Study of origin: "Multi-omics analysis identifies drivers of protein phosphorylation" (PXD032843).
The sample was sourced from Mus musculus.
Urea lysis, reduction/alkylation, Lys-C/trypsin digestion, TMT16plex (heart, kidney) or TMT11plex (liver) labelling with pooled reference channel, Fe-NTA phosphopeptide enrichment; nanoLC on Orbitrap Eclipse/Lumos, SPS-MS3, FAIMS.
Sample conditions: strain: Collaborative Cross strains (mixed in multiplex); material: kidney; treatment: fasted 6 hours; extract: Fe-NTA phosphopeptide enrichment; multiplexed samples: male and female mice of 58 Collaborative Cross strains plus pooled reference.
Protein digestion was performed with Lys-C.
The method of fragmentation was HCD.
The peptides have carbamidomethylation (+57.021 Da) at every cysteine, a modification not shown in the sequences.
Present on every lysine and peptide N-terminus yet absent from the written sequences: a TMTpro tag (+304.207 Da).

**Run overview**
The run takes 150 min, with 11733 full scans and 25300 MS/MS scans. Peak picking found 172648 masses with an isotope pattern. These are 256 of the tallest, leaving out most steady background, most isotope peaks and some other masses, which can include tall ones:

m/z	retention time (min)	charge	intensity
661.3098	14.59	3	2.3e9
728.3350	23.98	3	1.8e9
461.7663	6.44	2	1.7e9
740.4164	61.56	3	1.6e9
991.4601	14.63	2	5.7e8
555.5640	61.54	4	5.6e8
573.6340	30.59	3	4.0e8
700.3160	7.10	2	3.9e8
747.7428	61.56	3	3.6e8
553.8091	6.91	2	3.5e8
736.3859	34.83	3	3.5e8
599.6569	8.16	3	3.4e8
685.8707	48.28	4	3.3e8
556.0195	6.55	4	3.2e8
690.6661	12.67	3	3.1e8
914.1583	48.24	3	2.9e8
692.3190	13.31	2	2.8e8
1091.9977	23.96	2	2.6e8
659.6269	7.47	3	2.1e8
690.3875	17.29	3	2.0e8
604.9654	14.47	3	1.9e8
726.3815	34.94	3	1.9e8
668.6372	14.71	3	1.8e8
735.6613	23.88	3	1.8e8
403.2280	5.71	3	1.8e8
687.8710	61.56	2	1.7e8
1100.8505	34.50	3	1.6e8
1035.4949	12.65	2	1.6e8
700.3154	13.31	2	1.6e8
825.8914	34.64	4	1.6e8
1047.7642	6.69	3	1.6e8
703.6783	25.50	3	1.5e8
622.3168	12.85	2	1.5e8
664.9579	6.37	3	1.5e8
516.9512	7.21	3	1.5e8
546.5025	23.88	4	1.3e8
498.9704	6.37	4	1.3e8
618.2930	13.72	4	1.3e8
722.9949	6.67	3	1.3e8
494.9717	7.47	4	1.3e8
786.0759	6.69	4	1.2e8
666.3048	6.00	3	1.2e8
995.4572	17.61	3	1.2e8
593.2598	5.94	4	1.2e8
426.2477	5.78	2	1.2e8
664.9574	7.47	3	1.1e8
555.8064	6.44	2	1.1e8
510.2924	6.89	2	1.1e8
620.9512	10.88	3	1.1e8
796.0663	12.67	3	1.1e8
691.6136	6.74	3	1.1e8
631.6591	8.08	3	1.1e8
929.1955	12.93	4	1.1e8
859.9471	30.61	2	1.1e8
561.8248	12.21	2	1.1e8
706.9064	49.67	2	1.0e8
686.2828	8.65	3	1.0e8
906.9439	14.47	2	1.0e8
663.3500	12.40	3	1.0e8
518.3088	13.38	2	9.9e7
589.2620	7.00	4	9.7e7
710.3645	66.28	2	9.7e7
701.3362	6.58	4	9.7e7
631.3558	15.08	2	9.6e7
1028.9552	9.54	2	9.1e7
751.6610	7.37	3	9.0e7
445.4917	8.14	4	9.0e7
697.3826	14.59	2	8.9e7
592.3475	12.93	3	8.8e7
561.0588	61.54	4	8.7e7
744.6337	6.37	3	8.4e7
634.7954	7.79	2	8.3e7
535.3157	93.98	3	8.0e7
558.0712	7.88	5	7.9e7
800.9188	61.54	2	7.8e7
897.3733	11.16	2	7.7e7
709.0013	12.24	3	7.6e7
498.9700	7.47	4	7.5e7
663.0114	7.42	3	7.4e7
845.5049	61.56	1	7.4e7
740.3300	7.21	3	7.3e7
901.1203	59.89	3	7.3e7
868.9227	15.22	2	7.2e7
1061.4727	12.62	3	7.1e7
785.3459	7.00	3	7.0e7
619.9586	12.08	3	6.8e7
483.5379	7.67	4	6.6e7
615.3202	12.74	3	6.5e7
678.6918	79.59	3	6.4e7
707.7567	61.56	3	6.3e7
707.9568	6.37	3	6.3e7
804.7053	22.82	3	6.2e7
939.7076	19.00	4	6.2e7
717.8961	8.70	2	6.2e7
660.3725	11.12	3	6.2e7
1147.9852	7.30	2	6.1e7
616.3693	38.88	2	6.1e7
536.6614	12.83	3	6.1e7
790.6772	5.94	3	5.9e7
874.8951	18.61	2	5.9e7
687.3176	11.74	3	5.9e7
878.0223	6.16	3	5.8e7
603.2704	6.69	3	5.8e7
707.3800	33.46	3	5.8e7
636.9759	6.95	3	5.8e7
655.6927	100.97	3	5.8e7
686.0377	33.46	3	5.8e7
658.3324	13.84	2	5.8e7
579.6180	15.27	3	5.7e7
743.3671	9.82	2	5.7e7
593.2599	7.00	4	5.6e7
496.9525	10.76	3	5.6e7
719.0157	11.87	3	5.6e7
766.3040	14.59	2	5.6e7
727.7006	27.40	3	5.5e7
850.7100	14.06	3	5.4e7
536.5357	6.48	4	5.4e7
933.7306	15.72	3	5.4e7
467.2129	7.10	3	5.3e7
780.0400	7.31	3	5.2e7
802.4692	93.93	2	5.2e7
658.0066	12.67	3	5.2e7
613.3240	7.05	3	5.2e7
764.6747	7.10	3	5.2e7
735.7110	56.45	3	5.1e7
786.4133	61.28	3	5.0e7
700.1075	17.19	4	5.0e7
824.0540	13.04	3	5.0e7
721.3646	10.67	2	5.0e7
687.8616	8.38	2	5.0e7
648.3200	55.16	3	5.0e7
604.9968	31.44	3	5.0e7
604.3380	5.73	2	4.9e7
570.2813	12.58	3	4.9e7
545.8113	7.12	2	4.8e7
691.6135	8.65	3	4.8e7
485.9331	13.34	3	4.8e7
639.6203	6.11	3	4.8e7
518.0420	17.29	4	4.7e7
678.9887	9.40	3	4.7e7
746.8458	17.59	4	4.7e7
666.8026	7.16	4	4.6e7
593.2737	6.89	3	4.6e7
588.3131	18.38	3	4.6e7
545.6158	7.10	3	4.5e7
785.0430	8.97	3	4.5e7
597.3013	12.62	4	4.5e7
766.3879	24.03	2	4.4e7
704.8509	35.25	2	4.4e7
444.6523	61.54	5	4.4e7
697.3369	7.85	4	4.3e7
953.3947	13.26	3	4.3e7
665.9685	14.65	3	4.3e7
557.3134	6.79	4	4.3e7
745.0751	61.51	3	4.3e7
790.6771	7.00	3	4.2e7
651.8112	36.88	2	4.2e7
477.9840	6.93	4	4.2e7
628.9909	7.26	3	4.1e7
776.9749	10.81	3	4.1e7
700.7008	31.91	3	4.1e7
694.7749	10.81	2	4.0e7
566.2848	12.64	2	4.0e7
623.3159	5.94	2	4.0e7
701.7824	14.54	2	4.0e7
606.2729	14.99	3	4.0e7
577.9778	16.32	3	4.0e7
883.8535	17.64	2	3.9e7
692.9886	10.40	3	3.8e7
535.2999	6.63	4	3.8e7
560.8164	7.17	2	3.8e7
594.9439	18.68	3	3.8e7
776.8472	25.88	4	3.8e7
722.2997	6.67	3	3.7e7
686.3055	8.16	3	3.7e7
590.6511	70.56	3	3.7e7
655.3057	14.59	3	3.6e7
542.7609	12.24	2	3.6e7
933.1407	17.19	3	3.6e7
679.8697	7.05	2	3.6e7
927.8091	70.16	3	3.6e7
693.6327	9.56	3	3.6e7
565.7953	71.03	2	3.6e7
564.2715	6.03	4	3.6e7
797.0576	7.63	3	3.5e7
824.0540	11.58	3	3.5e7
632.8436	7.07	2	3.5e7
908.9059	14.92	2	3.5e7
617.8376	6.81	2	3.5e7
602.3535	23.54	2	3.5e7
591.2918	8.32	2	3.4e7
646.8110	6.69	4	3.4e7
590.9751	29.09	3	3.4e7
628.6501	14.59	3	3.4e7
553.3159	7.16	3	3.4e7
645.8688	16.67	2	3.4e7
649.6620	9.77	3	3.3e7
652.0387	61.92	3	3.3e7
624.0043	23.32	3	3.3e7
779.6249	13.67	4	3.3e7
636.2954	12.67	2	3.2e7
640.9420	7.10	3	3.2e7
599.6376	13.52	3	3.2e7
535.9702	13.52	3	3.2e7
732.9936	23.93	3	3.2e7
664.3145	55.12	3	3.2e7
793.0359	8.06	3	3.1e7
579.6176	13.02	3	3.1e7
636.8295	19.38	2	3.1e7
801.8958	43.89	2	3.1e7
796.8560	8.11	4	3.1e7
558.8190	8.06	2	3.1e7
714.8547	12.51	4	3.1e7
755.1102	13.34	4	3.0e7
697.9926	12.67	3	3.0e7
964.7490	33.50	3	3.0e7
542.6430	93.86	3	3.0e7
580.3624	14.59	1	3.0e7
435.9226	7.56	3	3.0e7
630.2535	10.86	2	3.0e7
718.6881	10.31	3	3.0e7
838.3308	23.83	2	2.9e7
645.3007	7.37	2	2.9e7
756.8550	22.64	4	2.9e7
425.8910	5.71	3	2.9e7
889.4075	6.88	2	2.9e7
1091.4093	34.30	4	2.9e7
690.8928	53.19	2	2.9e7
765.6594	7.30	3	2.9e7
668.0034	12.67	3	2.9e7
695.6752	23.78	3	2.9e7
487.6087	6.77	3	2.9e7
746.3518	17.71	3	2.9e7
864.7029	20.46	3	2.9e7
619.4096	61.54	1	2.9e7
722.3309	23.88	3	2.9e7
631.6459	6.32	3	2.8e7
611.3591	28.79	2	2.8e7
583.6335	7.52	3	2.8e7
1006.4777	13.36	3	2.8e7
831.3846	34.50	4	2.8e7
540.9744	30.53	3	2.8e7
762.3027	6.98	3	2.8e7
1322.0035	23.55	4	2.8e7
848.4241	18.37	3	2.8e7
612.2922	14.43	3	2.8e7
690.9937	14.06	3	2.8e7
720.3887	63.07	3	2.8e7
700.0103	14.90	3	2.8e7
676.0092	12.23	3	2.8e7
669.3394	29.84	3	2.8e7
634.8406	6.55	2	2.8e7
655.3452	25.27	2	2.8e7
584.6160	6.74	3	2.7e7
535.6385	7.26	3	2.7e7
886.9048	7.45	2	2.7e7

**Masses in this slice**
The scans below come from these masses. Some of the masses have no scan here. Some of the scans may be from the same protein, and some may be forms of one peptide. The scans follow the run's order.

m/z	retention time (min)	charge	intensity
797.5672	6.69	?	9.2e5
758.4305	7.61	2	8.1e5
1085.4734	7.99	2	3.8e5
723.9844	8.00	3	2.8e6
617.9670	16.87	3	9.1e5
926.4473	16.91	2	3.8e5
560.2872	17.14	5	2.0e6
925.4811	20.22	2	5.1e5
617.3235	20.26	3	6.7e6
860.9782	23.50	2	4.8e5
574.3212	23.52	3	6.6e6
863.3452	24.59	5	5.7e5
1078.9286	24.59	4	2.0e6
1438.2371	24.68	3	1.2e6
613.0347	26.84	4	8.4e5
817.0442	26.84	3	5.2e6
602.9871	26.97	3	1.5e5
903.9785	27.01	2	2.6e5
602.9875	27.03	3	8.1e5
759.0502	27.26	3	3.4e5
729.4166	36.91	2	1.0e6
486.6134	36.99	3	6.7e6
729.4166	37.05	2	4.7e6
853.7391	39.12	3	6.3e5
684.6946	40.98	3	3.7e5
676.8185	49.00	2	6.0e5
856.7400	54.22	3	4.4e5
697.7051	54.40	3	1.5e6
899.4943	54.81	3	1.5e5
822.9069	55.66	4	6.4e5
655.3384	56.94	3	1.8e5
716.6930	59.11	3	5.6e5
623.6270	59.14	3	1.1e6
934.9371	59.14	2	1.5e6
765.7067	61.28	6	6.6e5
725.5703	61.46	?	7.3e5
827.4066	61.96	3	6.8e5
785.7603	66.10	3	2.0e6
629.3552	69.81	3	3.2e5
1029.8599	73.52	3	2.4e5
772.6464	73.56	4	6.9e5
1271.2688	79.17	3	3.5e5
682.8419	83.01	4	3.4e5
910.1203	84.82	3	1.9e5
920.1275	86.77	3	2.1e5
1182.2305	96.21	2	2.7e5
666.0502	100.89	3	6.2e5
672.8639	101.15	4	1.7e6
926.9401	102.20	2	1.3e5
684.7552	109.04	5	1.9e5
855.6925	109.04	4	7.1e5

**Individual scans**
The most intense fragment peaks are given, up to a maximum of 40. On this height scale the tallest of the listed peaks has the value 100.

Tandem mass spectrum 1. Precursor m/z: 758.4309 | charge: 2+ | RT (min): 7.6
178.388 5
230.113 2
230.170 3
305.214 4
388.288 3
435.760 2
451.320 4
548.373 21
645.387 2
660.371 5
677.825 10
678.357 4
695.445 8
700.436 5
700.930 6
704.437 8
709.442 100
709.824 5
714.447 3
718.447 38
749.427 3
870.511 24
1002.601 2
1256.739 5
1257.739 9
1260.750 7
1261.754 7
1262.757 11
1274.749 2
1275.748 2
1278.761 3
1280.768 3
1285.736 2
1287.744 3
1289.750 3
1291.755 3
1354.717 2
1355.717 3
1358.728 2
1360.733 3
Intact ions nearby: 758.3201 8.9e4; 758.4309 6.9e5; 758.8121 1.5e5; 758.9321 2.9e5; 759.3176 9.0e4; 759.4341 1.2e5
Assignments:
  451.320 y1
  548.373 y2
  704.437 b4
  714.447 y4-H3PO4
  870.511 b6-H3PO4
  435.760 b6-H3PO4++
  709.442 precursor-H3PO4++
  749.427 precursor-H2O++
  305.214 whole tag
Possible identities:
#1 SVGRPS[Phospho]PK (confidence 50%)
#2 S[Phospho]VGRPSPK (confidence 25%)
From: USP6 N-terminal-like protein (Usp6nl, Q80XC3), if the peptide is right

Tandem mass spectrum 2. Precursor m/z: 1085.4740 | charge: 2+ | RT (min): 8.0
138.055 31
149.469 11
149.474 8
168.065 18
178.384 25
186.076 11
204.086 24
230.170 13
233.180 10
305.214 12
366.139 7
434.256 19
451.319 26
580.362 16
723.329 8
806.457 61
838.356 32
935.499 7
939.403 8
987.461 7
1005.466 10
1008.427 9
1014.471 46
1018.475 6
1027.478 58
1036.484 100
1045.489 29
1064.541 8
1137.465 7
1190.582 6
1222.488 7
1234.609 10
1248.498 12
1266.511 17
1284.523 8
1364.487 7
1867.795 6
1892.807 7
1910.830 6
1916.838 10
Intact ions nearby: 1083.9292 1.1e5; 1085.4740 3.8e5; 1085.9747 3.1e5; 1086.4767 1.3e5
Assignments:
  451.319 y1
  580.362 y2
  806.457 y4
  935.499 y5
  1064.541 y6
  434.256 b1
  723.329 b3
  838.356 b4
  939.403 b5
  1364.487 b8
  1234.609 y8-H3PO4
  1008.427 b6-H3PO4
  1137.465 b7-H3PO4
  1266.511 b8-H3PO4
  1036.484 precursor-H3PO4++
  305.214 whole tag
Possible identities:
#1 ECEDTS[Phospho]EEPEEK (confidence 95%)
From: Large neutral amino acids transporter small subunit 4 (Slc43a2, Q8CGA3)

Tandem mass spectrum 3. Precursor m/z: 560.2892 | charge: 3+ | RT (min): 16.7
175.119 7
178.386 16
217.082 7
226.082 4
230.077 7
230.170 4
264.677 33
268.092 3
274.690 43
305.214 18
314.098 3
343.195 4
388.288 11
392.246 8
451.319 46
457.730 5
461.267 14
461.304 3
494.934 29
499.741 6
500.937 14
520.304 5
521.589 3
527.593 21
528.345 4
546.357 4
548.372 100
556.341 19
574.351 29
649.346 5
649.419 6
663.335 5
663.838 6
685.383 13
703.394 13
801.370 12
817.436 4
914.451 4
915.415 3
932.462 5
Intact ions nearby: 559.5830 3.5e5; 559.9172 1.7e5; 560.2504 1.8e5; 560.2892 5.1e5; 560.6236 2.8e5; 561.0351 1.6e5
Assignments:
  451.319 y1
  548.372 y2
  274.690 y2++
  649.419 y3
  392.246 b1
  801.370 b4
  915.415 b5
  461.267 b2-H3PO4
  574.351 b3-H3PO4
  703.394 b4-H3PO4
  817.436 b5-H3PO4
  932.462 b6-H3PO4
  217.082 internal DT
  230.077 internal ND
  305.214 whole tag
Possible identities:
#1 SS[Phospho]LENDTPK (confidence 95%)
From: Raftlin (Rftn1, Q6A0D4)

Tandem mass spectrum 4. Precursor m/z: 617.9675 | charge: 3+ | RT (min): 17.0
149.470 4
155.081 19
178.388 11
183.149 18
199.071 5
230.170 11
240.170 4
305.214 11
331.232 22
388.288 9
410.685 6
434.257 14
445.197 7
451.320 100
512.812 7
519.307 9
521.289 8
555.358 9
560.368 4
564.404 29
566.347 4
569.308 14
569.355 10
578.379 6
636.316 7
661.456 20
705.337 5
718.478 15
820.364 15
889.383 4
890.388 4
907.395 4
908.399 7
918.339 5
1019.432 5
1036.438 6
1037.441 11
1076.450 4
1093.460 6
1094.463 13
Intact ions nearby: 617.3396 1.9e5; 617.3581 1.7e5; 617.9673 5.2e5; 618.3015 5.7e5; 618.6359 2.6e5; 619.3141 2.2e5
Assignments:
  451.320 y1
  564.404 y2
  661.456 y3
  331.232 y3++
  718.478 y4
  434.257 b1
  521.289 b2
  636.316 b3
  918.339 b5
  705.337 b4-H3PO4
  820.364 b5-H3PO4
  907.395 b6-H3PO4
  1036.438 b7-H3PO4
  1093.460 b8-H3PO4
  155.081 internal GP
  305.214 whole tag
Possible identities:
#1 ESDS[Phospho]DSEGPIK (confidence 98%)
From: Phosphatase and actin regulator 4 (Phactr4, Q501J7)

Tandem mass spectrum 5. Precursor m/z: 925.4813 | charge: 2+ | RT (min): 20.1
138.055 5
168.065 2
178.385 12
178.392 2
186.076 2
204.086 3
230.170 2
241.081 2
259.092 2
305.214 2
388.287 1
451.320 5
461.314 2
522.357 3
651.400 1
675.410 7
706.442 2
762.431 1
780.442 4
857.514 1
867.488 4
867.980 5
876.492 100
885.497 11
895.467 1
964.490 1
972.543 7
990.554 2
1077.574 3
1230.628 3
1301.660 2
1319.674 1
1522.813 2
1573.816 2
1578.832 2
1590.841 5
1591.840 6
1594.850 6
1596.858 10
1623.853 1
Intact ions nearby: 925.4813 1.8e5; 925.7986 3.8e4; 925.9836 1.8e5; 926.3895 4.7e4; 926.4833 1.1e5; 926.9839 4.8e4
Assignments:
  451.320 y1
  522.357 y2
  651.400 y3
  780.442 y4
  895.467 y5
  461.314 b1
  675.410 b3
  762.431 y4-H2O
  964.490 y6-H3PO4
  1077.574 y7-H3PO4
  857.514 b5-H3PO4
  972.543 b6-H3PO4
  1230.628 b8-H3PO4
  1301.660 b9-H3PO4
  876.492 precursor-H3PO4++
  241.081 internal EE-H2O
  259.092 internal EE
  305.214 whole tag
Possible identities:
#1 RVDLS[Phospho]DEEAK (confidence 99%)
From: DNA polymerase delta subunit 3 (Pold3, Q9EQ28)

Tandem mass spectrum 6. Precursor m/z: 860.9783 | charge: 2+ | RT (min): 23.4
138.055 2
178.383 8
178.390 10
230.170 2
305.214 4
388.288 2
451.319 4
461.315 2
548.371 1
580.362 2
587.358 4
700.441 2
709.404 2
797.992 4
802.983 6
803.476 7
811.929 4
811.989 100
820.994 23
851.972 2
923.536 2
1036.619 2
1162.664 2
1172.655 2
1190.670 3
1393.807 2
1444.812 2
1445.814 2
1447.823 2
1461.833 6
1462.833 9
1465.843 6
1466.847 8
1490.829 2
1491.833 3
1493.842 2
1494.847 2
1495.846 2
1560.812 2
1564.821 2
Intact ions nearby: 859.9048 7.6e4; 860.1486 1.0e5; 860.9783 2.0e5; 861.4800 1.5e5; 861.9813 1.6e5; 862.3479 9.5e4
Assignments:
  451.319 y1
  580.362 y2
  709.404 y3
  923.536 y5
  1036.619 y6
  461.315 b1
  1162.664 y8-H3PO4
  587.358 b3-H3PO4
  700.441 b4-H3PO4
  1172.655 b8-H3PO4
  811.989 precursor-H3PO4++
  851.972 precursor-H2O++
  305.214 whole tag
Possible identities:
#1 RGS[Phospho]LTLEEK (confidence 99%)
From: SCY1-like protein 2 (Scyl2, Q8CFE4)

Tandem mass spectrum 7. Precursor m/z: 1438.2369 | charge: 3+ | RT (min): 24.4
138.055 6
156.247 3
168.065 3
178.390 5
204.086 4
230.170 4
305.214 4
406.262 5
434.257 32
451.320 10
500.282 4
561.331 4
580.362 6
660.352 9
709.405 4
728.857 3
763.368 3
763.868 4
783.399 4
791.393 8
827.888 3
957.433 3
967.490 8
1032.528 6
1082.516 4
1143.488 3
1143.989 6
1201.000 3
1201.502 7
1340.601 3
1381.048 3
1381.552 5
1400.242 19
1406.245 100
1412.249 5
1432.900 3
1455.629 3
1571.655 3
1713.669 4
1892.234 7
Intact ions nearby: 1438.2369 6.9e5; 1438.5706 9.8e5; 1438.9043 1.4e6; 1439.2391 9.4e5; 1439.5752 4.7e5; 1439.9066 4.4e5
Assignments:
  451.320 y1
  580.362 y2
  709.405 y3
  967.490 y5
  1082.516 y6
  1340.601 y8
  1455.629 y9
  434.257 b1
  660.352 b3
  791.393 b4
  728.857 b10++
  763.368 b11-H3PO4++
  827.888 b12-H3PO4++
  1143.488 b17-H3PO4++
  1201.000 b18-H3PO4++
  406.262 a1
  305.214 whole tag
  763.868 b11-H3PO4++ isotope
  1143.989 b17-H3PO4++ isotope
  1201.502 b18-H3PO4++ isotope
Possible identities:
#1 EPEMPGPREES[Phospho]EEEEEDDEDDDEEDEEEEK (confidence 99%)
From: Protein DEK (Dek, Q7TNV0)

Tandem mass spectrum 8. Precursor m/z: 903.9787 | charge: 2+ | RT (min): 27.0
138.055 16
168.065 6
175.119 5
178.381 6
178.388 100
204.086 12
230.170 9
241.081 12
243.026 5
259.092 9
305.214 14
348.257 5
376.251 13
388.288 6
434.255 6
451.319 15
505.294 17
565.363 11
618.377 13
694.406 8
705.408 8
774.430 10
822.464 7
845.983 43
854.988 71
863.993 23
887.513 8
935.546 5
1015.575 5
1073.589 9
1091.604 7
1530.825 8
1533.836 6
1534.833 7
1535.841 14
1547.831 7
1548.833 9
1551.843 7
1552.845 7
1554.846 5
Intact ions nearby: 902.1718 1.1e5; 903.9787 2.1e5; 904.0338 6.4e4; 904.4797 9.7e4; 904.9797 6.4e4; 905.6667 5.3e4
Assignments:
  451.319 y1
  565.363 y2
  694.406 y3
  822.464 y4
  935.546 y5
  376.251 b1
  505.294 b2
  618.377 b3
  705.408 b4
  1091.604 y7-H3PO4
  774.430 b5-H3PO4
  887.513 b6-H3PO4
  1015.575 b7-H3PO4
  348.257 a1
  854.988 precursor-H3PO4++
  305.214 whole tag
Possible identities:
#1 AEISS[Phospho]IQENK (confidence 95%)
From: Ankycorbin (Rai14, Q9EP71)

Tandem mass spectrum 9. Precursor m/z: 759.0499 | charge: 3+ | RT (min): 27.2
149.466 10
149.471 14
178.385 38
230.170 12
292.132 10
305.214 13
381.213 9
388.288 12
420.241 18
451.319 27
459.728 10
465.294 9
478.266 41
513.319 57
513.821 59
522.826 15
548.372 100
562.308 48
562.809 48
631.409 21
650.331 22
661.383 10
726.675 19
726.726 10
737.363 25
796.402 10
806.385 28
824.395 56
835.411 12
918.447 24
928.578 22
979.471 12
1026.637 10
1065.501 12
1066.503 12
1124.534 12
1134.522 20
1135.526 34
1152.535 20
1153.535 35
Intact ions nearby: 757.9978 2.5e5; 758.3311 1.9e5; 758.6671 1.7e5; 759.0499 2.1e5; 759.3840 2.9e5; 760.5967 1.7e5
Assignments:
  451.319 y1
  548.372 y2
  562.308 y7++
  420.241 b1
  650.331 b3
  737.363 b4
  824.395 b5
  1065.501 b8
  1152.535 b9
  631.409 y3-H3PO4
  928.578 y6-H3PO4
  513.319 y7-H3PO4++
  806.385 b5-H2O
  1134.522 b9-H2O
  796.402 a5
  1124.534 a9
  305.214 whole tag
  513.821 y7-H3PO4++ isotope
  562.809 y7++ isotope
  1066.503 b8 isotope
Possible identities:
#1 DTESSPGSSPPSLT[Phospho]PK (confidence 95%)
From: Tyrosine-protein kinase ABL1 (Abl1, P00520)

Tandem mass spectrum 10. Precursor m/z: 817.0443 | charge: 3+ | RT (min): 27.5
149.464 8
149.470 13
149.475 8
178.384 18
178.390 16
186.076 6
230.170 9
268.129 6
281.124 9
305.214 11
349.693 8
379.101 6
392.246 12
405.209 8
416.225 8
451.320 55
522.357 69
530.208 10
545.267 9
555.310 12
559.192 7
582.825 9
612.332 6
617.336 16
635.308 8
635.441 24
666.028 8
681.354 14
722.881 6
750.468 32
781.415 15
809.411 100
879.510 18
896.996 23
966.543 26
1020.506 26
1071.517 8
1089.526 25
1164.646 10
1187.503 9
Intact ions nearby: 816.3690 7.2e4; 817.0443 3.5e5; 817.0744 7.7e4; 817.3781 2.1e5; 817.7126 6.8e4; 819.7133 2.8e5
Assignments:
  451.320 y1
  522.357 y2
  635.441 y3
  750.468 y4
  879.510 y5
  966.543 y6
  1164.646 y8
  582.825 y8++
  392.246 b1
  555.310 b2
  612.332 b3
  617.336 y9-H3PO4++
  722.881 y11-H3PO4++
  681.354 b4-H3PO4
  809.411 b5-H3PO4
  1020.506 b7-H3PO4
  1187.503 b8-H3PO4
  379.101 internal PNS[Phospho]
  530.208 internal PTSED
  305.214 whole tag
Possible identities:
#1 SYGS[Phospho]QPNS[Phospho]PTSEDLAK (confidence 99%)
From: Cingulin-like protein 1 (Cgnl1, Q6AW69)

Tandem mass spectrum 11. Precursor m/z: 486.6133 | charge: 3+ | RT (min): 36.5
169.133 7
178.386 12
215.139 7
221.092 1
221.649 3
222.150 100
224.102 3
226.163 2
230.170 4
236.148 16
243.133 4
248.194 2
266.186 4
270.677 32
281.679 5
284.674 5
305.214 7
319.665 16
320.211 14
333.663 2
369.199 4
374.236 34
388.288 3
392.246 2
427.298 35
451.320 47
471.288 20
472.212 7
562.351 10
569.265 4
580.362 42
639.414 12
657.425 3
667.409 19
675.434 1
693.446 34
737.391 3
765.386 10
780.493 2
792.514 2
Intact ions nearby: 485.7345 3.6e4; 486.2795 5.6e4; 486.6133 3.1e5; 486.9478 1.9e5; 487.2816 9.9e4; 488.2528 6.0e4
Assignments:
  451.320 y1
  226.163 y1++
  580.362 y2
  693.446 y3
  792.514 y4
  472.212 b1
  569.265 b2
  765.386 b4
  562.351 y2-H2O
  281.679 y2-H2O++
  675.434 y3-H2O
  471.288 b2-H3PO4
  667.409 b4-H3PO4
  780.493 b5-H3PO4
  737.391 a4
  305.214 whole tag
Possible identities:
#1 S[Phospho]PPVLEK (confidence 99%)
From: Ladinin-1 (Lad1, P57016)

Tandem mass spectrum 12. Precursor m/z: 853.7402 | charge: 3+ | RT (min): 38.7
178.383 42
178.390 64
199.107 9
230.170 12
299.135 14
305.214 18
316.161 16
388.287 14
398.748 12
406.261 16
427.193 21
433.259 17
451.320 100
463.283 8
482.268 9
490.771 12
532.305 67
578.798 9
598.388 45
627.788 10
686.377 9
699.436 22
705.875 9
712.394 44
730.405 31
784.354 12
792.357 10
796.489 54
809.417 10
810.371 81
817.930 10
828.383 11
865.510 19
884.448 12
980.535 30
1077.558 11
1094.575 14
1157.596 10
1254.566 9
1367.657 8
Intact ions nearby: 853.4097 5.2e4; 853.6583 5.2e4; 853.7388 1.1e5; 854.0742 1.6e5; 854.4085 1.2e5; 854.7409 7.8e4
Assignments:
  451.320 y1
  598.388 y2
  699.436 y3
  796.489 y4
  398.748 y4++
  406.261 b1
  463.283 b2
  828.383 b5
  1254.566 b9
  1367.657 b10
  865.510 y5-H3PO4
  433.259 y5-H3PO4++
  980.535 y6-H3PO4
  490.771 y6-H3PO4++
  1094.575 y7-H3PO4
  532.305 b3-H3PO4
  730.405 b5-H3PO4
  810.371 b5-H2O
  199.107 internal PT
  299.135 internal PSN
  427.193 internal PSNQ
  305.214 whole tag
Possible identities:
#1 TGS[Phospho]PTPSNQLNDS[Phospho]PTFK (confidence 98%)
From: Histone-lysine N-methyltransferase SETD2 (Setd2, E9Q5F9)

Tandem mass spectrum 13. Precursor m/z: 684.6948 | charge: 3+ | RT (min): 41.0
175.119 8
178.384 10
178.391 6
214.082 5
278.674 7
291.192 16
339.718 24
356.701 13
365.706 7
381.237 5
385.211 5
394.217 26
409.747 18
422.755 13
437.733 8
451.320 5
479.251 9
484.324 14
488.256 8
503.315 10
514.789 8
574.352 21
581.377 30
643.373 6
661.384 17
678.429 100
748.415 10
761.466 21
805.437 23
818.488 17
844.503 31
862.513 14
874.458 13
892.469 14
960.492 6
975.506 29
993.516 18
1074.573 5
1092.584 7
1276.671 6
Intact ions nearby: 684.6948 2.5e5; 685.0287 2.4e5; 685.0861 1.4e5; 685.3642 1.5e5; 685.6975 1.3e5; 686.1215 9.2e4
Assignments:
  175.119 y1
  484.324 y4
  581.377 y5
  291.192 y5++
  678.429 y6
  339.718 y6++
  960.492 y8
  503.315 b2
  574.352 b3
  661.384 b4
  748.415 b5
  805.437 b6
  892.469 b7
  993.516 b8
  1092.584 b9
  761.466 y7-H2O
  381.237 y7-H2O++
  862.513 y8-H3PO4
  643.373 b4-H2O
  874.458 b7-H2O
  975.506 b8-H2O
  1074.573 b9-H2O
  1276.671 b11-H3PO4
Possible identities:
#1 PTASSGSTVT[Phospho]TPPPLVR (confidence 90%)

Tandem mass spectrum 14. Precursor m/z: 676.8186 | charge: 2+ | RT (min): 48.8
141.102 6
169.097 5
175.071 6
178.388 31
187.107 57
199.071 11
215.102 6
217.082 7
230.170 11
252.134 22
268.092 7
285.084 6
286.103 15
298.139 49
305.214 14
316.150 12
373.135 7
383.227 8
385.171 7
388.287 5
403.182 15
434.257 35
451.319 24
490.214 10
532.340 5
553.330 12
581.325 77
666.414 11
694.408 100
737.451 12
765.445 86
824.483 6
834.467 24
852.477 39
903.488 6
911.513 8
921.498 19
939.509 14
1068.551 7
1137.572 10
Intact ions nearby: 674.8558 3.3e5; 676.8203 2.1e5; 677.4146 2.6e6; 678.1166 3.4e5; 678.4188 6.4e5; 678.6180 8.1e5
Assignments:
  285.084 y2
  434.257 b1
  581.325 b2
  694.408 b3
  765.445 b4
  852.477 b5
  939.509 b6
  1068.551 b7
  187.107 y2-H3PO4
  316.150 y3-H3PO4
  403.182 y4-H3PO4
  490.214 y5-H3PO4
  834.467 b5-H2O
  921.498 b6-H2O
  1137.572 b8-H3PO4
  553.330 a2
  666.414 a3
  737.451 a4
  824.483 a5
  911.513 a6
  175.071 internal SS
  199.071 internal SE-H2O
  217.082 internal SE
  305.214 whole tag
Possible identities:
#1 EFLASSES[Phospho]V (confidence 99%)
From: Solute carrier family 2, facilitated glucose transporter member 2 (Slc2a2, P14246)

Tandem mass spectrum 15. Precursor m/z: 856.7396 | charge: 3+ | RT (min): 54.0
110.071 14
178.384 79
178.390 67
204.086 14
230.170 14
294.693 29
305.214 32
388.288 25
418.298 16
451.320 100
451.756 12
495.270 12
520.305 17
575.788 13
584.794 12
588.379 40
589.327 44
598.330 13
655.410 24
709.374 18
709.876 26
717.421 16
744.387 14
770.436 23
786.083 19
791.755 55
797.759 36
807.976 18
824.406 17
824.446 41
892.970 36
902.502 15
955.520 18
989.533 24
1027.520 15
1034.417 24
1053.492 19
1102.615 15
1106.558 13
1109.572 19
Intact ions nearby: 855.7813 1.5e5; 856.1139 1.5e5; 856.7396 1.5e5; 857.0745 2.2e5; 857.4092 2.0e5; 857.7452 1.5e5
Assignments:
  451.320 y1
  588.379 y2
  294.693 y2++
  717.421 y3
  902.502 y5
  451.756 y5++
  989.533 y6
  495.270 y6++
  1102.615 y7
  709.374 y10++
  520.305 b2
  589.327 b3-H3PO4
  1053.492 b7-H3PO4
  110.071 imm. H
  305.214 whole tag
  709.876 y10++ isotope
Possible identities:
#1 TNS[Phospho]PSIS[Phospho]PSMLSNAEHK (confidence 75%)
#2 TNS[Phospho]PS[Phospho]ISPSMLSNAEHK (confidence 20%)
From: Ataxin-2 (Atxn2, O70305)

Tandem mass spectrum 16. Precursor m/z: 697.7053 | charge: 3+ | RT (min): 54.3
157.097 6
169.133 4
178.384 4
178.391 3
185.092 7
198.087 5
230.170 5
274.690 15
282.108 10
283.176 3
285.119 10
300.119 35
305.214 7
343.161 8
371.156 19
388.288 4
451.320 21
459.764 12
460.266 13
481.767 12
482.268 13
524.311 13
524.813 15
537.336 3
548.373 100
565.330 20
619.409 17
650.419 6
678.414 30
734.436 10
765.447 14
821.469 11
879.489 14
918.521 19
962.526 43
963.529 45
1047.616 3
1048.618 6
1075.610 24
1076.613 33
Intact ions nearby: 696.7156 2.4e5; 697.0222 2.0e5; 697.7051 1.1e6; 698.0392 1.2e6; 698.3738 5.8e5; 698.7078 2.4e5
Assignments:
  451.320 y1
  548.373 y2
  274.690 y2++
  619.409 y3
  734.436 y4
  821.469 y5
  918.521 y6
  459.764 y6++
  565.330 b2
  678.414 b3
  765.447 b4
  879.489 b5
  962.526 b6-H3PO4
  1075.610 b7-H3PO4
  537.336 a2
  650.419 a3
  157.097 internal PS-CO
  185.092 internal PS
  282.108 internal PSD-H2O
  300.119 internal PSD
  371.156 internal PSDA
  305.214 whole tag
  460.266 y6++ isotope
  963.529 b6-H3PO4 isotope
Possible identities:
#1 PYISNT[Phospho]LPSDAPK (confidence 98%)
From: Cordon-bleu protein-like 1 (Cobll1, Q3UMF0)

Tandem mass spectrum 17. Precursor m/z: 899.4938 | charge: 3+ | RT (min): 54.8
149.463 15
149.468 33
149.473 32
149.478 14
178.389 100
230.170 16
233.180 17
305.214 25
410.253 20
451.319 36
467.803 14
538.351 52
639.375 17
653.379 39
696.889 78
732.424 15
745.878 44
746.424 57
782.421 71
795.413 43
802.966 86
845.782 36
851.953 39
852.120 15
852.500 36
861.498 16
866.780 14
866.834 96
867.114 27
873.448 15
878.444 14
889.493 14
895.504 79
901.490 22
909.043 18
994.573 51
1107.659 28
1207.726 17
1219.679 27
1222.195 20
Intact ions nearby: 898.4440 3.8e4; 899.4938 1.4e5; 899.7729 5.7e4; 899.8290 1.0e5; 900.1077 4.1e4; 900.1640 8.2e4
Assignments:
  451.319 y1
  538.351 y2
  653.379 y3
  782.421 y4
  895.504 y5
  994.573 y6
  1107.659 y7
  745.878 b7++
  795.413 b8++
  851.953 b9++
  901.490 b10++
  467.803 b3-H3PO4++
  639.375 b6-H3PO4++
  696.889 b7-H3PO4++
  746.424 b8-H3PO4++
  802.966 b9-H3PO4++
  852.500 b10-H3PO4++
  909.043 b11-H3PO4++
  866.834 precursor-H3PO4+++
  305.214 whole tag
Possible identities:
#1 KQS[Phospho]QSQDVLVLEDSK (confidence 90%)
#2 KQSQS[Phospho]QDVLVLEDSK (confidence 10%)
From: ATP-binding cassette sub-family C member 2 (Abcc2, Q8VI47)

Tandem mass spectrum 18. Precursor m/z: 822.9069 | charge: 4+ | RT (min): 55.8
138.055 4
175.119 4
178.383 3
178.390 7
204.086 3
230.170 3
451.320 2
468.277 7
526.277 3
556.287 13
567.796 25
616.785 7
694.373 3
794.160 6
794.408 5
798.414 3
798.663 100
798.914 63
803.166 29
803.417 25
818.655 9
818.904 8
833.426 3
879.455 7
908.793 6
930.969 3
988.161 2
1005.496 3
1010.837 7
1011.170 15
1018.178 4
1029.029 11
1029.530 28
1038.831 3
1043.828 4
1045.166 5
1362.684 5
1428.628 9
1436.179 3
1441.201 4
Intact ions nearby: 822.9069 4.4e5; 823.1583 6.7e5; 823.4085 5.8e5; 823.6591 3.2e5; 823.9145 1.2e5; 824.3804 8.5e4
Assignments:
  175.119 y1
  556.287 y4
  1029.029 y15++
  468.277 b1
  694.373 b3
  526.277 b6++
  616.785 b7++
  1038.831 b21+++
  567.796 b7-H3PO4++
  798.414 precursor-H3PO4++++
  818.655 precursor-NH3++++
  818.904 precursor-NH3++++ isotope
Possible identities:
#1 YPESNRT[Phospho]PVKPSSVEEEDSFFR (confidence 85%)
From: AF4/FMR2 family member 4 (Aff4, Q9ESC8)

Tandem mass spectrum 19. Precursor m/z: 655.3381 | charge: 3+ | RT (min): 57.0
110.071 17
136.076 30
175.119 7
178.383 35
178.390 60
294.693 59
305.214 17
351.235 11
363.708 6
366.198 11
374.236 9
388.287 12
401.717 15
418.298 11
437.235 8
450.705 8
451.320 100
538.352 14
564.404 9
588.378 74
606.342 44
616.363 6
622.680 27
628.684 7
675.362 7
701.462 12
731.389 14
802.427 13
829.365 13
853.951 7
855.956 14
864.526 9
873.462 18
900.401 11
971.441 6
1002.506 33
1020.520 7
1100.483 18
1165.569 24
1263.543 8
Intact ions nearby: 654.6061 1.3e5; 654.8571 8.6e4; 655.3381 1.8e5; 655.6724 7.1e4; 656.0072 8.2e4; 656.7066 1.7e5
Assignments:
  451.320 y1
  588.378 y2
  294.693 y2++
  701.462 y3
  351.235 y3++
  864.526 y4
  829.365 b4
  900.401 b5
  971.441 b6
  1100.483 b7
  1263.543 b8
  616.363 b3-H3PO4
  731.389 b4-H3PO4
  802.427 b5-H3PO4
  873.462 b6-H3PO4
  1002.506 b7-H3PO4
  1165.569 b8-H3PO4
  622.680 precursor-H3PO4+++
  110.071 imm. H
  136.076 imm. Y
  305.214 whole tag
Possible identities:
#1 S[Phospho]LEDAAEYIHK (confidence 99%)
From: Ankycorbin (Rai14, Q9EP71)

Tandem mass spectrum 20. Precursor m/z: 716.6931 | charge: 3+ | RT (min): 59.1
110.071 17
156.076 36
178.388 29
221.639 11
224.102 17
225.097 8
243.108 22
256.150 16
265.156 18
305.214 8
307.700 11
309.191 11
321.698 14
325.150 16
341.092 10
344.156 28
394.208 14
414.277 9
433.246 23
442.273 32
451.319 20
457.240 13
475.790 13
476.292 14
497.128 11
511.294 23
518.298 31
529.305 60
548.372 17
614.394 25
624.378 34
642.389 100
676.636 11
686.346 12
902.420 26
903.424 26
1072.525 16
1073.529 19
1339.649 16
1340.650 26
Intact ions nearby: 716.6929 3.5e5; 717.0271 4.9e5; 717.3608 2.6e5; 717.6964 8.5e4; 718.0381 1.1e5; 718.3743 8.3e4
Assignments:
  156.076 y1
  243.108 y2
  344.156 y3
  457.240 y4
  686.346 y6
  902.420 y8
  1072.525 y10
  442.273 b1
  221.639 b1++
  529.305 b2
  265.156 b2++
  642.389 b3
  321.698 b3++
  225.097 y2-H2O
  511.294 b2-H2O
  256.150 b2-H2O++
  624.378 b3-H2O
  433.246 b6-H3PO4++
  518.298 b8-H3PO4++
  414.277 a1
  614.394 a3
  110.071 imm. H
  305.214 whole tag
  903.424 y8 isotope
  1073.529 y10 isotope
Possible identities:
#1 HSLPS[Phospho]GLGLSETQITSH (confidence 99%)
From: Arfaptin-1 (Arfip1, G5E8V9)

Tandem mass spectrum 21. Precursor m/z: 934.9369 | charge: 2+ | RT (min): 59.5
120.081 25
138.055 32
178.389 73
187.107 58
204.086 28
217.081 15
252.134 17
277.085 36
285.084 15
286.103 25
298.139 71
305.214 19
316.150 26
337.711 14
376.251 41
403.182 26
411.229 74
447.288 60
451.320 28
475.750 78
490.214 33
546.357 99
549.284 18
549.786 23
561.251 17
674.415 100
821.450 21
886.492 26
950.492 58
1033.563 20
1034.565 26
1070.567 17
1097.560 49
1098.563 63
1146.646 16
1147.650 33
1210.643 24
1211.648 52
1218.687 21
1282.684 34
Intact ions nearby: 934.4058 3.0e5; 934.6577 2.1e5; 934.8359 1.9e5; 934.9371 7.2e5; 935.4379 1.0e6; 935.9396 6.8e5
Against scan 14, the neutral mass is about 516.24 Da heavier. The peaks in common include scan 14's y2. Shifted by that mass: that scan's b1 to 950.492 (b6 here), b2 to 1097.560 (b7 here), b3 to 1210.643 (b8 here).
Assignments:
  285.084 y2
  376.251 b1
  447.288 b2
  546.357 b3
  674.415 b4
  821.450 b5
  950.492 b6
  1097.560 b7
  1210.643 b8
  187.107 y2-H3PO4
  316.150 y3-H3PO4
  403.182 y4-H3PO4
  490.214 y5-H3PO4
  561.251 y6-H3PO4
  886.492 b6-CH4SO
  1033.563 b7-CH4SO
  1146.646 b8-CH4SO
  217.081 internal SE
  277.085 internal M[Oxidation]E
  120.081 imm. F
  305.214 whole tag
  1034.565 b7-CH4SO isotope
  1098.563 b7 isotope
Possible identities:
#1 AAVQM[Oxidation]EFLASSES[Phospho]V (confidence 90%)
From: Solute carrier family 2, facilitated glucose transporter member 2 (Slc2a2, P14246)

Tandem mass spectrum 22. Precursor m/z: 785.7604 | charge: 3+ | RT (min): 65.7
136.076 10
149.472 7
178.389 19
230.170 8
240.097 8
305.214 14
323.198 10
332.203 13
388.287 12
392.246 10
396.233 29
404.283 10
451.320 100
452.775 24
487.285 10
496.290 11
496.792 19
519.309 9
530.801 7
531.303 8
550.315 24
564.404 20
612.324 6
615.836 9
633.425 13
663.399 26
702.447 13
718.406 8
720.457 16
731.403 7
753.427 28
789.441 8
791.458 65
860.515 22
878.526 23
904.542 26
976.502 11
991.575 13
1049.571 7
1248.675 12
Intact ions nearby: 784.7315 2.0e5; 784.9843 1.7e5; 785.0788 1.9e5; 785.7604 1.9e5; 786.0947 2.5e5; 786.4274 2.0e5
Assignments:
  451.320 y1
  564.404 y2
  731.403 y3
  976.502 y6
  550.315 b3
  663.399 b4
  791.458 b5
  904.542 b6
  991.575 b7
  633.425 y3-H3PO4
  720.457 y4-H3PO4
  878.526 y6-H3PO4
  1248.675 b10-H2O
  305.214 whole tag
Possible identities:
#1 TGSLQLSSTSIGTSS[Phospho]LK (confidence 95%)
From: Cordon-bleu protein-like 1 (Cobll1, Q3UMF0)

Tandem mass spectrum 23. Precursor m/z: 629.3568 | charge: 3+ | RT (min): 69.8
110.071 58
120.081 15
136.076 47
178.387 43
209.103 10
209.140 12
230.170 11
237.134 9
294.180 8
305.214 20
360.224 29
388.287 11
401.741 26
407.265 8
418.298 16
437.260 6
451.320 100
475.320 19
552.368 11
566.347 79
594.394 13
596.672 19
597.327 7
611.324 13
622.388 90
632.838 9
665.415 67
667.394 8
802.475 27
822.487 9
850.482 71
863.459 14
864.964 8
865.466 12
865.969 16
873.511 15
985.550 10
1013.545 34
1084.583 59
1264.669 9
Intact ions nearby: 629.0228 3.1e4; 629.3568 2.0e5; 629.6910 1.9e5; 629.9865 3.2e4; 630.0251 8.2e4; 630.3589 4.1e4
Assignments:
  451.320 y1
  566.347 y2
  665.415 y3
  802.475 y4
  401.741 y4++
  873.511 y5
  437.260 y5++
  1264.669 y8
  632.838 y8++
  418.298 b1
  475.320 b2
  622.388 b3
  850.482 b5
  1013.545 b6
  1084.583 b7
  611.324 b8++
  594.394 a3
  822.487 a5
  985.550 a6
  209.103 internal AH
  209.140 internal HV-CO
  237.134 internal HV
  110.071 imm. H
  120.081 imm. F
  136.076 imm. Y
  305.214 whole tag
Possible identities:
#1 LGFPMYAHVDK (confidence 95%)
From: Glycine N-acyltransferase-like protein Keg1 (Keg1, Q9DCY0)

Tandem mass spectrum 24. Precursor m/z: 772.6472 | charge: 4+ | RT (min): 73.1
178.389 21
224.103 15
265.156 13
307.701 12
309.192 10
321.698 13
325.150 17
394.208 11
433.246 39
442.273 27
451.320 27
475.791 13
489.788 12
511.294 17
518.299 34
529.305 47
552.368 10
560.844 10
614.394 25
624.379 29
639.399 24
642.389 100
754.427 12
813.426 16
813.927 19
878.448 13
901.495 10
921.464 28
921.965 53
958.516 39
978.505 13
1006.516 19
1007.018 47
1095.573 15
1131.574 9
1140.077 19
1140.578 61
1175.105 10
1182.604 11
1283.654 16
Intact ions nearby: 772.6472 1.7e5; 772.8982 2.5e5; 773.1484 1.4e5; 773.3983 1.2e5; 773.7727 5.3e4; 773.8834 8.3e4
Compared with scan 20, the neutral mass is about 939.50 Da heavier. Recurring here: scan 20's b1, b2, b2++, b3 and b3++. Moved by the same mass: scan 20's y1 to 1095.573 (y7 here), y2 to 1182.604 (y8 here), y3 to 1283.654 (y9 here).
Assignments:
  451.320 y1
  552.368 y2
  639.399 y3
  754.427 y4
  901.495 y5
  958.516 y6
  1095.573 y7
  1182.604 y8
  1283.654 y9
  813.426 y12++
  921.464 y14++
  1006.516 y16++
  442.273 b1
  529.305 b2
  265.156 b2++
  642.389 b3
  321.698 b3++
  511.294 b2-H2O
  624.379 b3-H2O
  433.246 b6-H3PO4++
  489.788 b7-H3PO4++
  518.299 b8-H3PO4++
  614.394 a3
  813.927 y12++ isotope
  921.965 y14++ isotope
Possible identities:
#1 HSLPS[Phospho]GLGLSETQITSHGFDSTK (confidence 99%)
From: Arfaptin-1 (Arfip1, G5E8V9)

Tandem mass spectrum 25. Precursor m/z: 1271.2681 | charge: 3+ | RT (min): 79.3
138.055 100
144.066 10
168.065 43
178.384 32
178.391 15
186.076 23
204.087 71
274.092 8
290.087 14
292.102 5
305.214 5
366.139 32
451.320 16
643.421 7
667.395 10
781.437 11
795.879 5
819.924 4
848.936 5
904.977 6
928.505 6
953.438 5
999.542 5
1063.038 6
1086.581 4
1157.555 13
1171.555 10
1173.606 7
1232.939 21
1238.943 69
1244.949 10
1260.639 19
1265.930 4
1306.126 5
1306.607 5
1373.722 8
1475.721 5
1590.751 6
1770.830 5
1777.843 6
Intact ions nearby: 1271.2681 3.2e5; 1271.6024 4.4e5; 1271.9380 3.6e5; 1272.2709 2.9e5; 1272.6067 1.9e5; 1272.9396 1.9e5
Assignments:
  451.320 y1
  667.395 y3
  781.437 y4
  928.505 y5
  999.542 y6
  1086.581 y7
  1173.606 y8
  1260.639 y9
  1373.722 y10
  819.924 y13++
  904.977 y15++
  643.421 b3-H3PO4
  1475.721 b10-H3PO4
  1590.751 b11-H3PO4
  795.879 b11-H3PO4++
  953.438 b13-H3PO4++
  305.214 whole tag
Possible identities:
#1 RLS[Phospho]ENNCSLDDWEIGAGHLSSSAFNSEK (confidence 60%)
#2 RLSENNCS[Phospho]LDDWEIGAGHLSSSAFNSEK (confidence 40%)
From: LIM domain and actin-binding protein 1 (Lima1, Q9ERG0)

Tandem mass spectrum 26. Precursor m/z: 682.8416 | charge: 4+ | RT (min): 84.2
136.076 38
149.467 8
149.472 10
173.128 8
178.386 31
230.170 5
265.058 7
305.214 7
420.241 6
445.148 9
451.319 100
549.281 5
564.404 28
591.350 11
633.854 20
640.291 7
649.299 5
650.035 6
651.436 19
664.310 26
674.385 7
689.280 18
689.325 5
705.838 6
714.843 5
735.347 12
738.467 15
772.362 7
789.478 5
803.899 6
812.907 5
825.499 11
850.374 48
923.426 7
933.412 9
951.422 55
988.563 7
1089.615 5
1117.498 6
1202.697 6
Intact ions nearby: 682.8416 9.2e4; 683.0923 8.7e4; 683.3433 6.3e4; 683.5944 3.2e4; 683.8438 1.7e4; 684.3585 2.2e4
Assignments:
  451.319 y1
  564.404 y2
  651.436 y3
  738.467 y4
  825.499 y5
  988.563 y6
  1089.615 y7
  1202.697 y8
  420.241 b1
  549.281 b2
  664.310 b3
  735.347 b4
  850.374 b5
  951.422 b6
  933.412 b6-H2O
  1117.498 b8-H3PO4
  923.426 a6
  265.058 internal PS[Phospho]
  689.325 internal PS[Phospho]PTLL
  136.076 imm. Y
  305.214 whole tag
Possible identities:
#1 DEDADTPS[Phospho]PTLLTYSSSLK (confidence 90%)
#2 DEDADTPSPT[Phospho]LLTYSSSLK (confidence 5%)
From: Ladinin-1 (Lad1, P57016)

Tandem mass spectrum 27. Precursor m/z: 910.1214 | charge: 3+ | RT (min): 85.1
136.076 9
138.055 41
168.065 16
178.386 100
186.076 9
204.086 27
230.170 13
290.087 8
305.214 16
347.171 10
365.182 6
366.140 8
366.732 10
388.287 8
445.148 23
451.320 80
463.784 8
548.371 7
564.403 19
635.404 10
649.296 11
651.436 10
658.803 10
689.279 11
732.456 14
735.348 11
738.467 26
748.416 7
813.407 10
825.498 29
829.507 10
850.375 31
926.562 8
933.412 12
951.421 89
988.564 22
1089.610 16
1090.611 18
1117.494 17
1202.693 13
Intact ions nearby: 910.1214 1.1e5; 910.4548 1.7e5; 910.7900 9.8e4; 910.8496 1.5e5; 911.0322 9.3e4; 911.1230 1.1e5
Same neutral mass as scan 26, in a different charge state. The peaks in common include scan 26's y1, y2, y3, y4, y5, y6, y7 and y8.
Assignments:
  451.320 y1
  564.403 y2
  651.436 y3
  738.467 y4
  825.498 y5
  988.564 y6
  1089.610 y7
  1202.693 y8
  735.348 b4
  850.375 b5
  951.421 b6
  933.412 b6-H2O
  1117.494 b8-H3PO4
  136.076 imm. Y
  305.214 whole tag
  1090.611 y7 isotope
Possible identities:
#1 DEDADTPS[Phospho]PTLLTYSSSLK (confidence 90%)
#2 DEDADTPSPT[Phospho]LLTYSSSLK (confidence 5%)
From: Ladinin-1 (Lad1, P57016)

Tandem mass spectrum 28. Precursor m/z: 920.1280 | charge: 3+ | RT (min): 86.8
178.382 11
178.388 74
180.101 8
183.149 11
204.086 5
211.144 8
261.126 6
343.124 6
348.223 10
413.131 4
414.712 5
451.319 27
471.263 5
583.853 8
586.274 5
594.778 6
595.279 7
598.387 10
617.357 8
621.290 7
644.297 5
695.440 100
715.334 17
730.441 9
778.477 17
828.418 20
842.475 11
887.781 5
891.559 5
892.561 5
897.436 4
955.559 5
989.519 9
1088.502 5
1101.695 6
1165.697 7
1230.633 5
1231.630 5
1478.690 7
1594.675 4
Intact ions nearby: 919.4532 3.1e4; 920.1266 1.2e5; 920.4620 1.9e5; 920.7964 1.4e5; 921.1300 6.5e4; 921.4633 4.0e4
Assignments:
  451.319 y1
  598.387 y2
  695.440 y3
  348.223 y3++
  842.475 y4
  955.559 y5
  1165.697 y7
  644.297 b3
  715.334 b4
  828.418 b5
  778.477 y4-CH4SO
  891.559 y5-CH4SO
  1101.695 y7-CH4SO
  617.357 b4-H3PO4
  730.441 b5-H3PO4
  897.436 b6-H2O
  989.519 b8-H3PO4
  183.149 internal PI-CO
  211.144 internal PI
  261.126 internal IM[Oxidation]
  471.263 internal PIIM[Oxidation]
  892.561 y5-CH4SO isotope
Possible identities:
#1 S[Phospho]TAALSGDTASCSPIIM[Oxidation]PFK (confidence 55%)
#2 ST[Phospho]AALSGDTASCSPIIM[Oxidation]PFK (confidence 45%)
From: Ensconsin (Map7, O88735)

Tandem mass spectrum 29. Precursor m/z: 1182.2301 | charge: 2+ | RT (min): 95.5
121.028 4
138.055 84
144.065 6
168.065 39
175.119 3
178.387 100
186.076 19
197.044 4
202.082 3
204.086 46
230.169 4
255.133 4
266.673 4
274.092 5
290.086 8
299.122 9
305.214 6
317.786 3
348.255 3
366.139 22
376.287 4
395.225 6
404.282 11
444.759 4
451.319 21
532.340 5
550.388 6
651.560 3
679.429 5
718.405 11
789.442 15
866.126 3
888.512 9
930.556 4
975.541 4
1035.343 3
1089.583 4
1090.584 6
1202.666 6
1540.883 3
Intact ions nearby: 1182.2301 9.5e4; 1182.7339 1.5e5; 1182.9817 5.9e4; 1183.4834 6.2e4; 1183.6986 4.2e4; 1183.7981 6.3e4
Assignments: nothing assigned
Possible identities: no reliable match

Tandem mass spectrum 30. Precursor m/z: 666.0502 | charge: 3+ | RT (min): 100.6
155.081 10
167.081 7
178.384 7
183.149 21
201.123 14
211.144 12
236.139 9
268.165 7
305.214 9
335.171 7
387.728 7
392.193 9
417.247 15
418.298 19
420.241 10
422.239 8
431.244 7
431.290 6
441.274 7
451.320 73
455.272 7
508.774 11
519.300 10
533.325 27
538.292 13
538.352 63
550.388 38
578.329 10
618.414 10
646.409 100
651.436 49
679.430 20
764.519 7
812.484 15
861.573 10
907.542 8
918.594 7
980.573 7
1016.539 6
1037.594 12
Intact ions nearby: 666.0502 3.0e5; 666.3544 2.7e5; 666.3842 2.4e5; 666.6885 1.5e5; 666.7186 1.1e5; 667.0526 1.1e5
Assignments:
  451.320 y1
  538.352 y2
  651.436 y3
  764.519 y4
  861.573 y5
  431.290 y5++
  918.594 y6
  420.241 b1
  533.325 b2
  646.409 b3
  812.484 b5-H3PO4
  980.573 b7-H3PO4
  1037.594 b8-H3PO4
  618.414 a3
  155.081 internal GP
  183.149 internal LP-CO
  201.123 internal LS
  211.144 internal LP
  268.165 internal GPI
  305.214 whole tag
Possible identities:
#1 DLLPS[Phospho]PAGPILSK (confidence 99%)
From: AF4/FMR2 family member 4 (Aff4, Q9ESC8)

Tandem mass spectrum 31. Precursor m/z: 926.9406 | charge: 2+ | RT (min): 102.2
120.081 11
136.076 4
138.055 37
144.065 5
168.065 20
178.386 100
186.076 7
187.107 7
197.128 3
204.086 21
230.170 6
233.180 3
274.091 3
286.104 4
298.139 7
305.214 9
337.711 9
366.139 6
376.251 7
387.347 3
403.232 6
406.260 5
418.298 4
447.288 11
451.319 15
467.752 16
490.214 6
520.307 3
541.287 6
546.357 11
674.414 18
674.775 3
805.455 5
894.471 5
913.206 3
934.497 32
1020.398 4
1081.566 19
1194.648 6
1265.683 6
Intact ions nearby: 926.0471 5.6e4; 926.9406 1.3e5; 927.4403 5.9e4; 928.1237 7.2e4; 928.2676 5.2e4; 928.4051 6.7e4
Relative to scan 21, this peptide measures about 15.99 Da lighter. The peaks in common include scan 21's b1, b2, b3 and b4. Shifted by that mass: scan 21's b5 to 805.455, b6 to 934.497, b7 to 1081.566, b8 to 1194.648.
Assignments:
  376.251 b1
  447.288 b2
  546.357 b3
  674.414 b4
  805.455 b5
  934.497 b6
  1081.566 b7
  1194.648 b8
  1265.683 b9
  187.107 y2-H3PO4
  490.214 y5-H3PO4
  120.081 imm. F
  305.214 whole tag
Possible identities:
#1 AAVQMEFLASSES[Phospho]V (confidence 50%)
#2 AAVQMEFLASS[Phospho]ESV (confidence 30%)
#3 AAVQMEFLAS[Phospho]SESV (confidence 20%)
From: Solute carrier family 2, facilitated glucose transporter member 2 (Slc2a2, P14246)

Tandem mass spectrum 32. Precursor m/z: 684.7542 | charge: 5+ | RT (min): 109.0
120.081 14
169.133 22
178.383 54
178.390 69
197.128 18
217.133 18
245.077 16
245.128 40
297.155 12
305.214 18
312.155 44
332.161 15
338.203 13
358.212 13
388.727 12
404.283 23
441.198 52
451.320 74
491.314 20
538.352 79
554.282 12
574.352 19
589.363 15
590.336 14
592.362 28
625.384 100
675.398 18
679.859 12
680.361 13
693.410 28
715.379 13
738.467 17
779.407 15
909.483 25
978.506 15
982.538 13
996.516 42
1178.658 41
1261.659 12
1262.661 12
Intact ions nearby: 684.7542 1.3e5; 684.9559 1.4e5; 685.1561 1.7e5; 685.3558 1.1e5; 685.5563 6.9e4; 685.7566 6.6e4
Assignments:
  451.320 y1
  538.352 y2
  625.384 y3
  738.467 y4
  982.538 y6
  1178.658 y8
  404.283 b1
  491.314 b2
  592.362 b3
  693.410 b4
  909.483 b6
  996.516 b7
  574.352 b3-H2O
  675.398 b4-H2O
  978.506 b7-H2O
  1261.659 b10-H3PO4
  169.133 internal PV-CO
  197.128 internal PV
  217.133 internal PF-CO
  245.077 internal DE
  245.128 internal PF
  297.155 internal PAQ
  312.155 internal PVD
  332.161 internal SPF
  358.212 internal PFI
  441.198 internal PVDE
  554.282 internal PVDEL
  120.081 imm. F
  305.214 whole tag
  1262.661 b10-H3PO4 isotope
Possible identities:
#1 VSTTTDSPVS[Phospho]PAQAASPFIPVDELSSK (confidence 90%)
#2 VSTTTDS[Phospho]PVSPAQAASPFIPVDELSSK (confidence 5%)
From: P2R1A-PPP2R2A-interacting phosphatase regulator 1 (Pabir1, Q9DB52)

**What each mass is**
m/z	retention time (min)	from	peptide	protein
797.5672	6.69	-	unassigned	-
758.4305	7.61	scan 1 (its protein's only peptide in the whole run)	SVGRPS[Phospho]PK (only a guess)	Usp6nl, if the peptide is right (rests on one peptide)
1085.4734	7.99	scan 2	ECEDTS[Phospho]EEPEEK	Slc43a2
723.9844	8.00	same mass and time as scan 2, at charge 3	ECEDTS[Phospho]EEPEEK	Slc43a2
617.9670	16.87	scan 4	ESDS[Phospho]DSEGPIK	Phactr4
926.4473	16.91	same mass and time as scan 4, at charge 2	ESDS[Phospho]DSEGPIK	Phactr4
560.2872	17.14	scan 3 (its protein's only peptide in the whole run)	SS[Phospho]LENDTPK	Rftn1 (rests on one peptide)
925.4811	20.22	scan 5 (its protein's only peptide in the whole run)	RVDLS[Phospho]DEEAK	Pold3 (rests on one peptide)
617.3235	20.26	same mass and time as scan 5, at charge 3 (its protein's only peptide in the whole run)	RVDLS[Phospho]DEEAK	Pold3 (rests on one peptide)
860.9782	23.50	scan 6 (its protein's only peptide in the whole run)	RGS[Phospho]LTLEEK	Scyl2 (rests on one peptide)
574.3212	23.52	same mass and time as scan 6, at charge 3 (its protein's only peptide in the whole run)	RGS[Phospho]LTLEEK	Scyl2 (rests on one peptide)
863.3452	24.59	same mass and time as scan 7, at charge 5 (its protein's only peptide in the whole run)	EPEMPGPREES[Phospho]EEEEEDDEDDDEEDEEEEK	Dek (rests on one peptide)
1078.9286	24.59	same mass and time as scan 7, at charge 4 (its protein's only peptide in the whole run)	EPEMPGPREES[Phospho]EEEEEDDEDDDEEDEEEEK	Dek (rests on one peptide)
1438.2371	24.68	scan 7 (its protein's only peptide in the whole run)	EPEMPGPREES[Phospho]EEEEEDDEDDDEEDEEEEK	Dek (rests on one peptide)
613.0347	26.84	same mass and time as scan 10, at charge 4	SYGS[Phospho]QPNS[Phospho]PTSEDLAK	Cgnl1
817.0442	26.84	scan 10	SYGS[Phospho]QPNS[Phospho]PTSEDLAK	Cgnl1
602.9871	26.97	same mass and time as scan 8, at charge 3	AEISS[Phospho]IQENK	Rai14
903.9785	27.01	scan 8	AEISS[Phospho]IQENK	Rai14
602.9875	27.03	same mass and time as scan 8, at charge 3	AEISS[Phospho]IQENK	Rai14
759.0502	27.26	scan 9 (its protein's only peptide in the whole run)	DTESSPGSSPPSLT[Phospho]PK	Abl1 (rests on one peptide)
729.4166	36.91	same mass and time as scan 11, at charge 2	S[Phospho]PPVLEK	Lad1
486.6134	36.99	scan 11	S[Phospho]PPVLEK	Lad1
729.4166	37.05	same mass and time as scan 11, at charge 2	S[Phospho]PPVLEK	Lad1
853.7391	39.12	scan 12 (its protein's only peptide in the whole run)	TGS[Phospho]PTPSNQLNDS[Phospho]PTFK	Setd2 (rests on one peptide)
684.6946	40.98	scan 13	PTASSGSTVT[Phospho]TPPPLVR	-
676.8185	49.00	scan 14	EFLASSES[Phospho]V	Slc2a2
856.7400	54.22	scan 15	TNS[Phospho]PSIS[Phospho]PSMLSNAEHK (site uncertain)	Atxn2
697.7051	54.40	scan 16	PYISNT[Phospho]LPSDAPK	Cobll1
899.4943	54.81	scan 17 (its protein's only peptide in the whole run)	KQS[Phospho]QSQDVLVLEDSK (site uncertain)	Abcc2 (rests on one peptide)
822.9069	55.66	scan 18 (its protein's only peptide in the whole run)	YPESNRT[Phospho]PVKPSSVEEEDSFFR	Aff4 (rests on one peptide)
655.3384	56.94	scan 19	S[Phospho]LEDAAEYIHK	Rai14
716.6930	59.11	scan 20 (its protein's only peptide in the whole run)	HSLPS[Phospho]GLGLSETQITSH	Arfip1 (rests on one peptide)
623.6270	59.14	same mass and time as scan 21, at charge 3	AAVQM[Oxidation]EFLASSES[Phospho]V	Slc2a2
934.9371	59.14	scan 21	AAVQM[Oxidation]EFLASSES[Phospho]V	Slc2a2
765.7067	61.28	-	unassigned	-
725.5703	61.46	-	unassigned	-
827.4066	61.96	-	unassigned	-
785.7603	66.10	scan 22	TGSLQLSSTSIGTSS[Phospho]LK	Cobll1
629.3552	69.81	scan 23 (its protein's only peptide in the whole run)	LGFPMYAHVDK	Keg1 (rests on one peptide)
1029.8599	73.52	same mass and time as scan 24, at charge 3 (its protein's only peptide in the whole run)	HSLPS[Phospho]GLGLSETQITSHGFDSTK	Arfip1 (rests on one peptide)
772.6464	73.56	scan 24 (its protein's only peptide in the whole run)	HSLPS[Phospho]GLGLSETQITSHGFDSTK	Arfip1 (rests on one peptide)
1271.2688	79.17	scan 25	RLS[Phospho]ENNCSLDDWEIGAGHLSSSAFNSEK (site uncertain)	Lima1
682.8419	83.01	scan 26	DEDADTPS[Phospho]PTLLTYSSSLK (site uncertain)	Lad1
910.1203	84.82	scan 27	DEDADTPS[Phospho]PTLLTYSSSLK (site uncertain)	Lad1
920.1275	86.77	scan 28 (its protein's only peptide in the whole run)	S[Phospho]TAALSGDTASCSPIIM[Oxidation]PFK (site uncertain)	Map7 (rests on one peptide)
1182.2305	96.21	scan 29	unassigned	-
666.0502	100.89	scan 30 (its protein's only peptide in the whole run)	DLLPS[Phospho]PAGPILSK	Aff4 (rests on one peptide)
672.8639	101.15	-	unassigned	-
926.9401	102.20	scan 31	AAVQMEFLASSES[Phospho]V (site uncertain)	Slc2a2
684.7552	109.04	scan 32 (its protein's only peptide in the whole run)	VSTTTDSPVS[Phospho]PAQAASPFIPVDELSSK (site uncertain)	Pabir1 (rests on one peptide)
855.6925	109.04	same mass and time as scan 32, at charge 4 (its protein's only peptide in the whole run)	VSTTTDSPVS[Phospho]PAQAASPFIPVDELSSK (site uncertain)	Pabir1 (rests on one peptide)

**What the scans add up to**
- Scans 8 and 19: 2 peptides of Ankycorbin (Rai14, Q9EP71). These scans cover residues 314-323 and 667-677 of its 979 residues.
- Scans 11, 26 and 27: 2 peptides of Ladinin-1 (Lad1, P57016). These scans cover residues 259-265 and 360-378 of its 528 residues.
- Scans 14, 21 and 31: 2 peptides of Solute carrier family 2, facilitated glucose transporter member 2 (Slc2a2, P14246). These scans cover residues 510-523 of its 523 residues.
- Scans 16 and 22: 2 peptides of Cordon-bleu protein-like 1 (Cobll1, Q3UMF0). These scans cover residues 323-335 and 382-398 of its 1273 residues.
- Scans 18 and 30: 2 peptides of AF4/FMR2 family member 4 (Aff4, Q9ESC8). These scans cover residues 663-684 and 805-817 of its 1160 residues.
- Scans 20 and 24: 2 peptides of Arfaptin-1 (Arfip1, G5E8V9). These scans cover residues 35-57 of its 373 residues.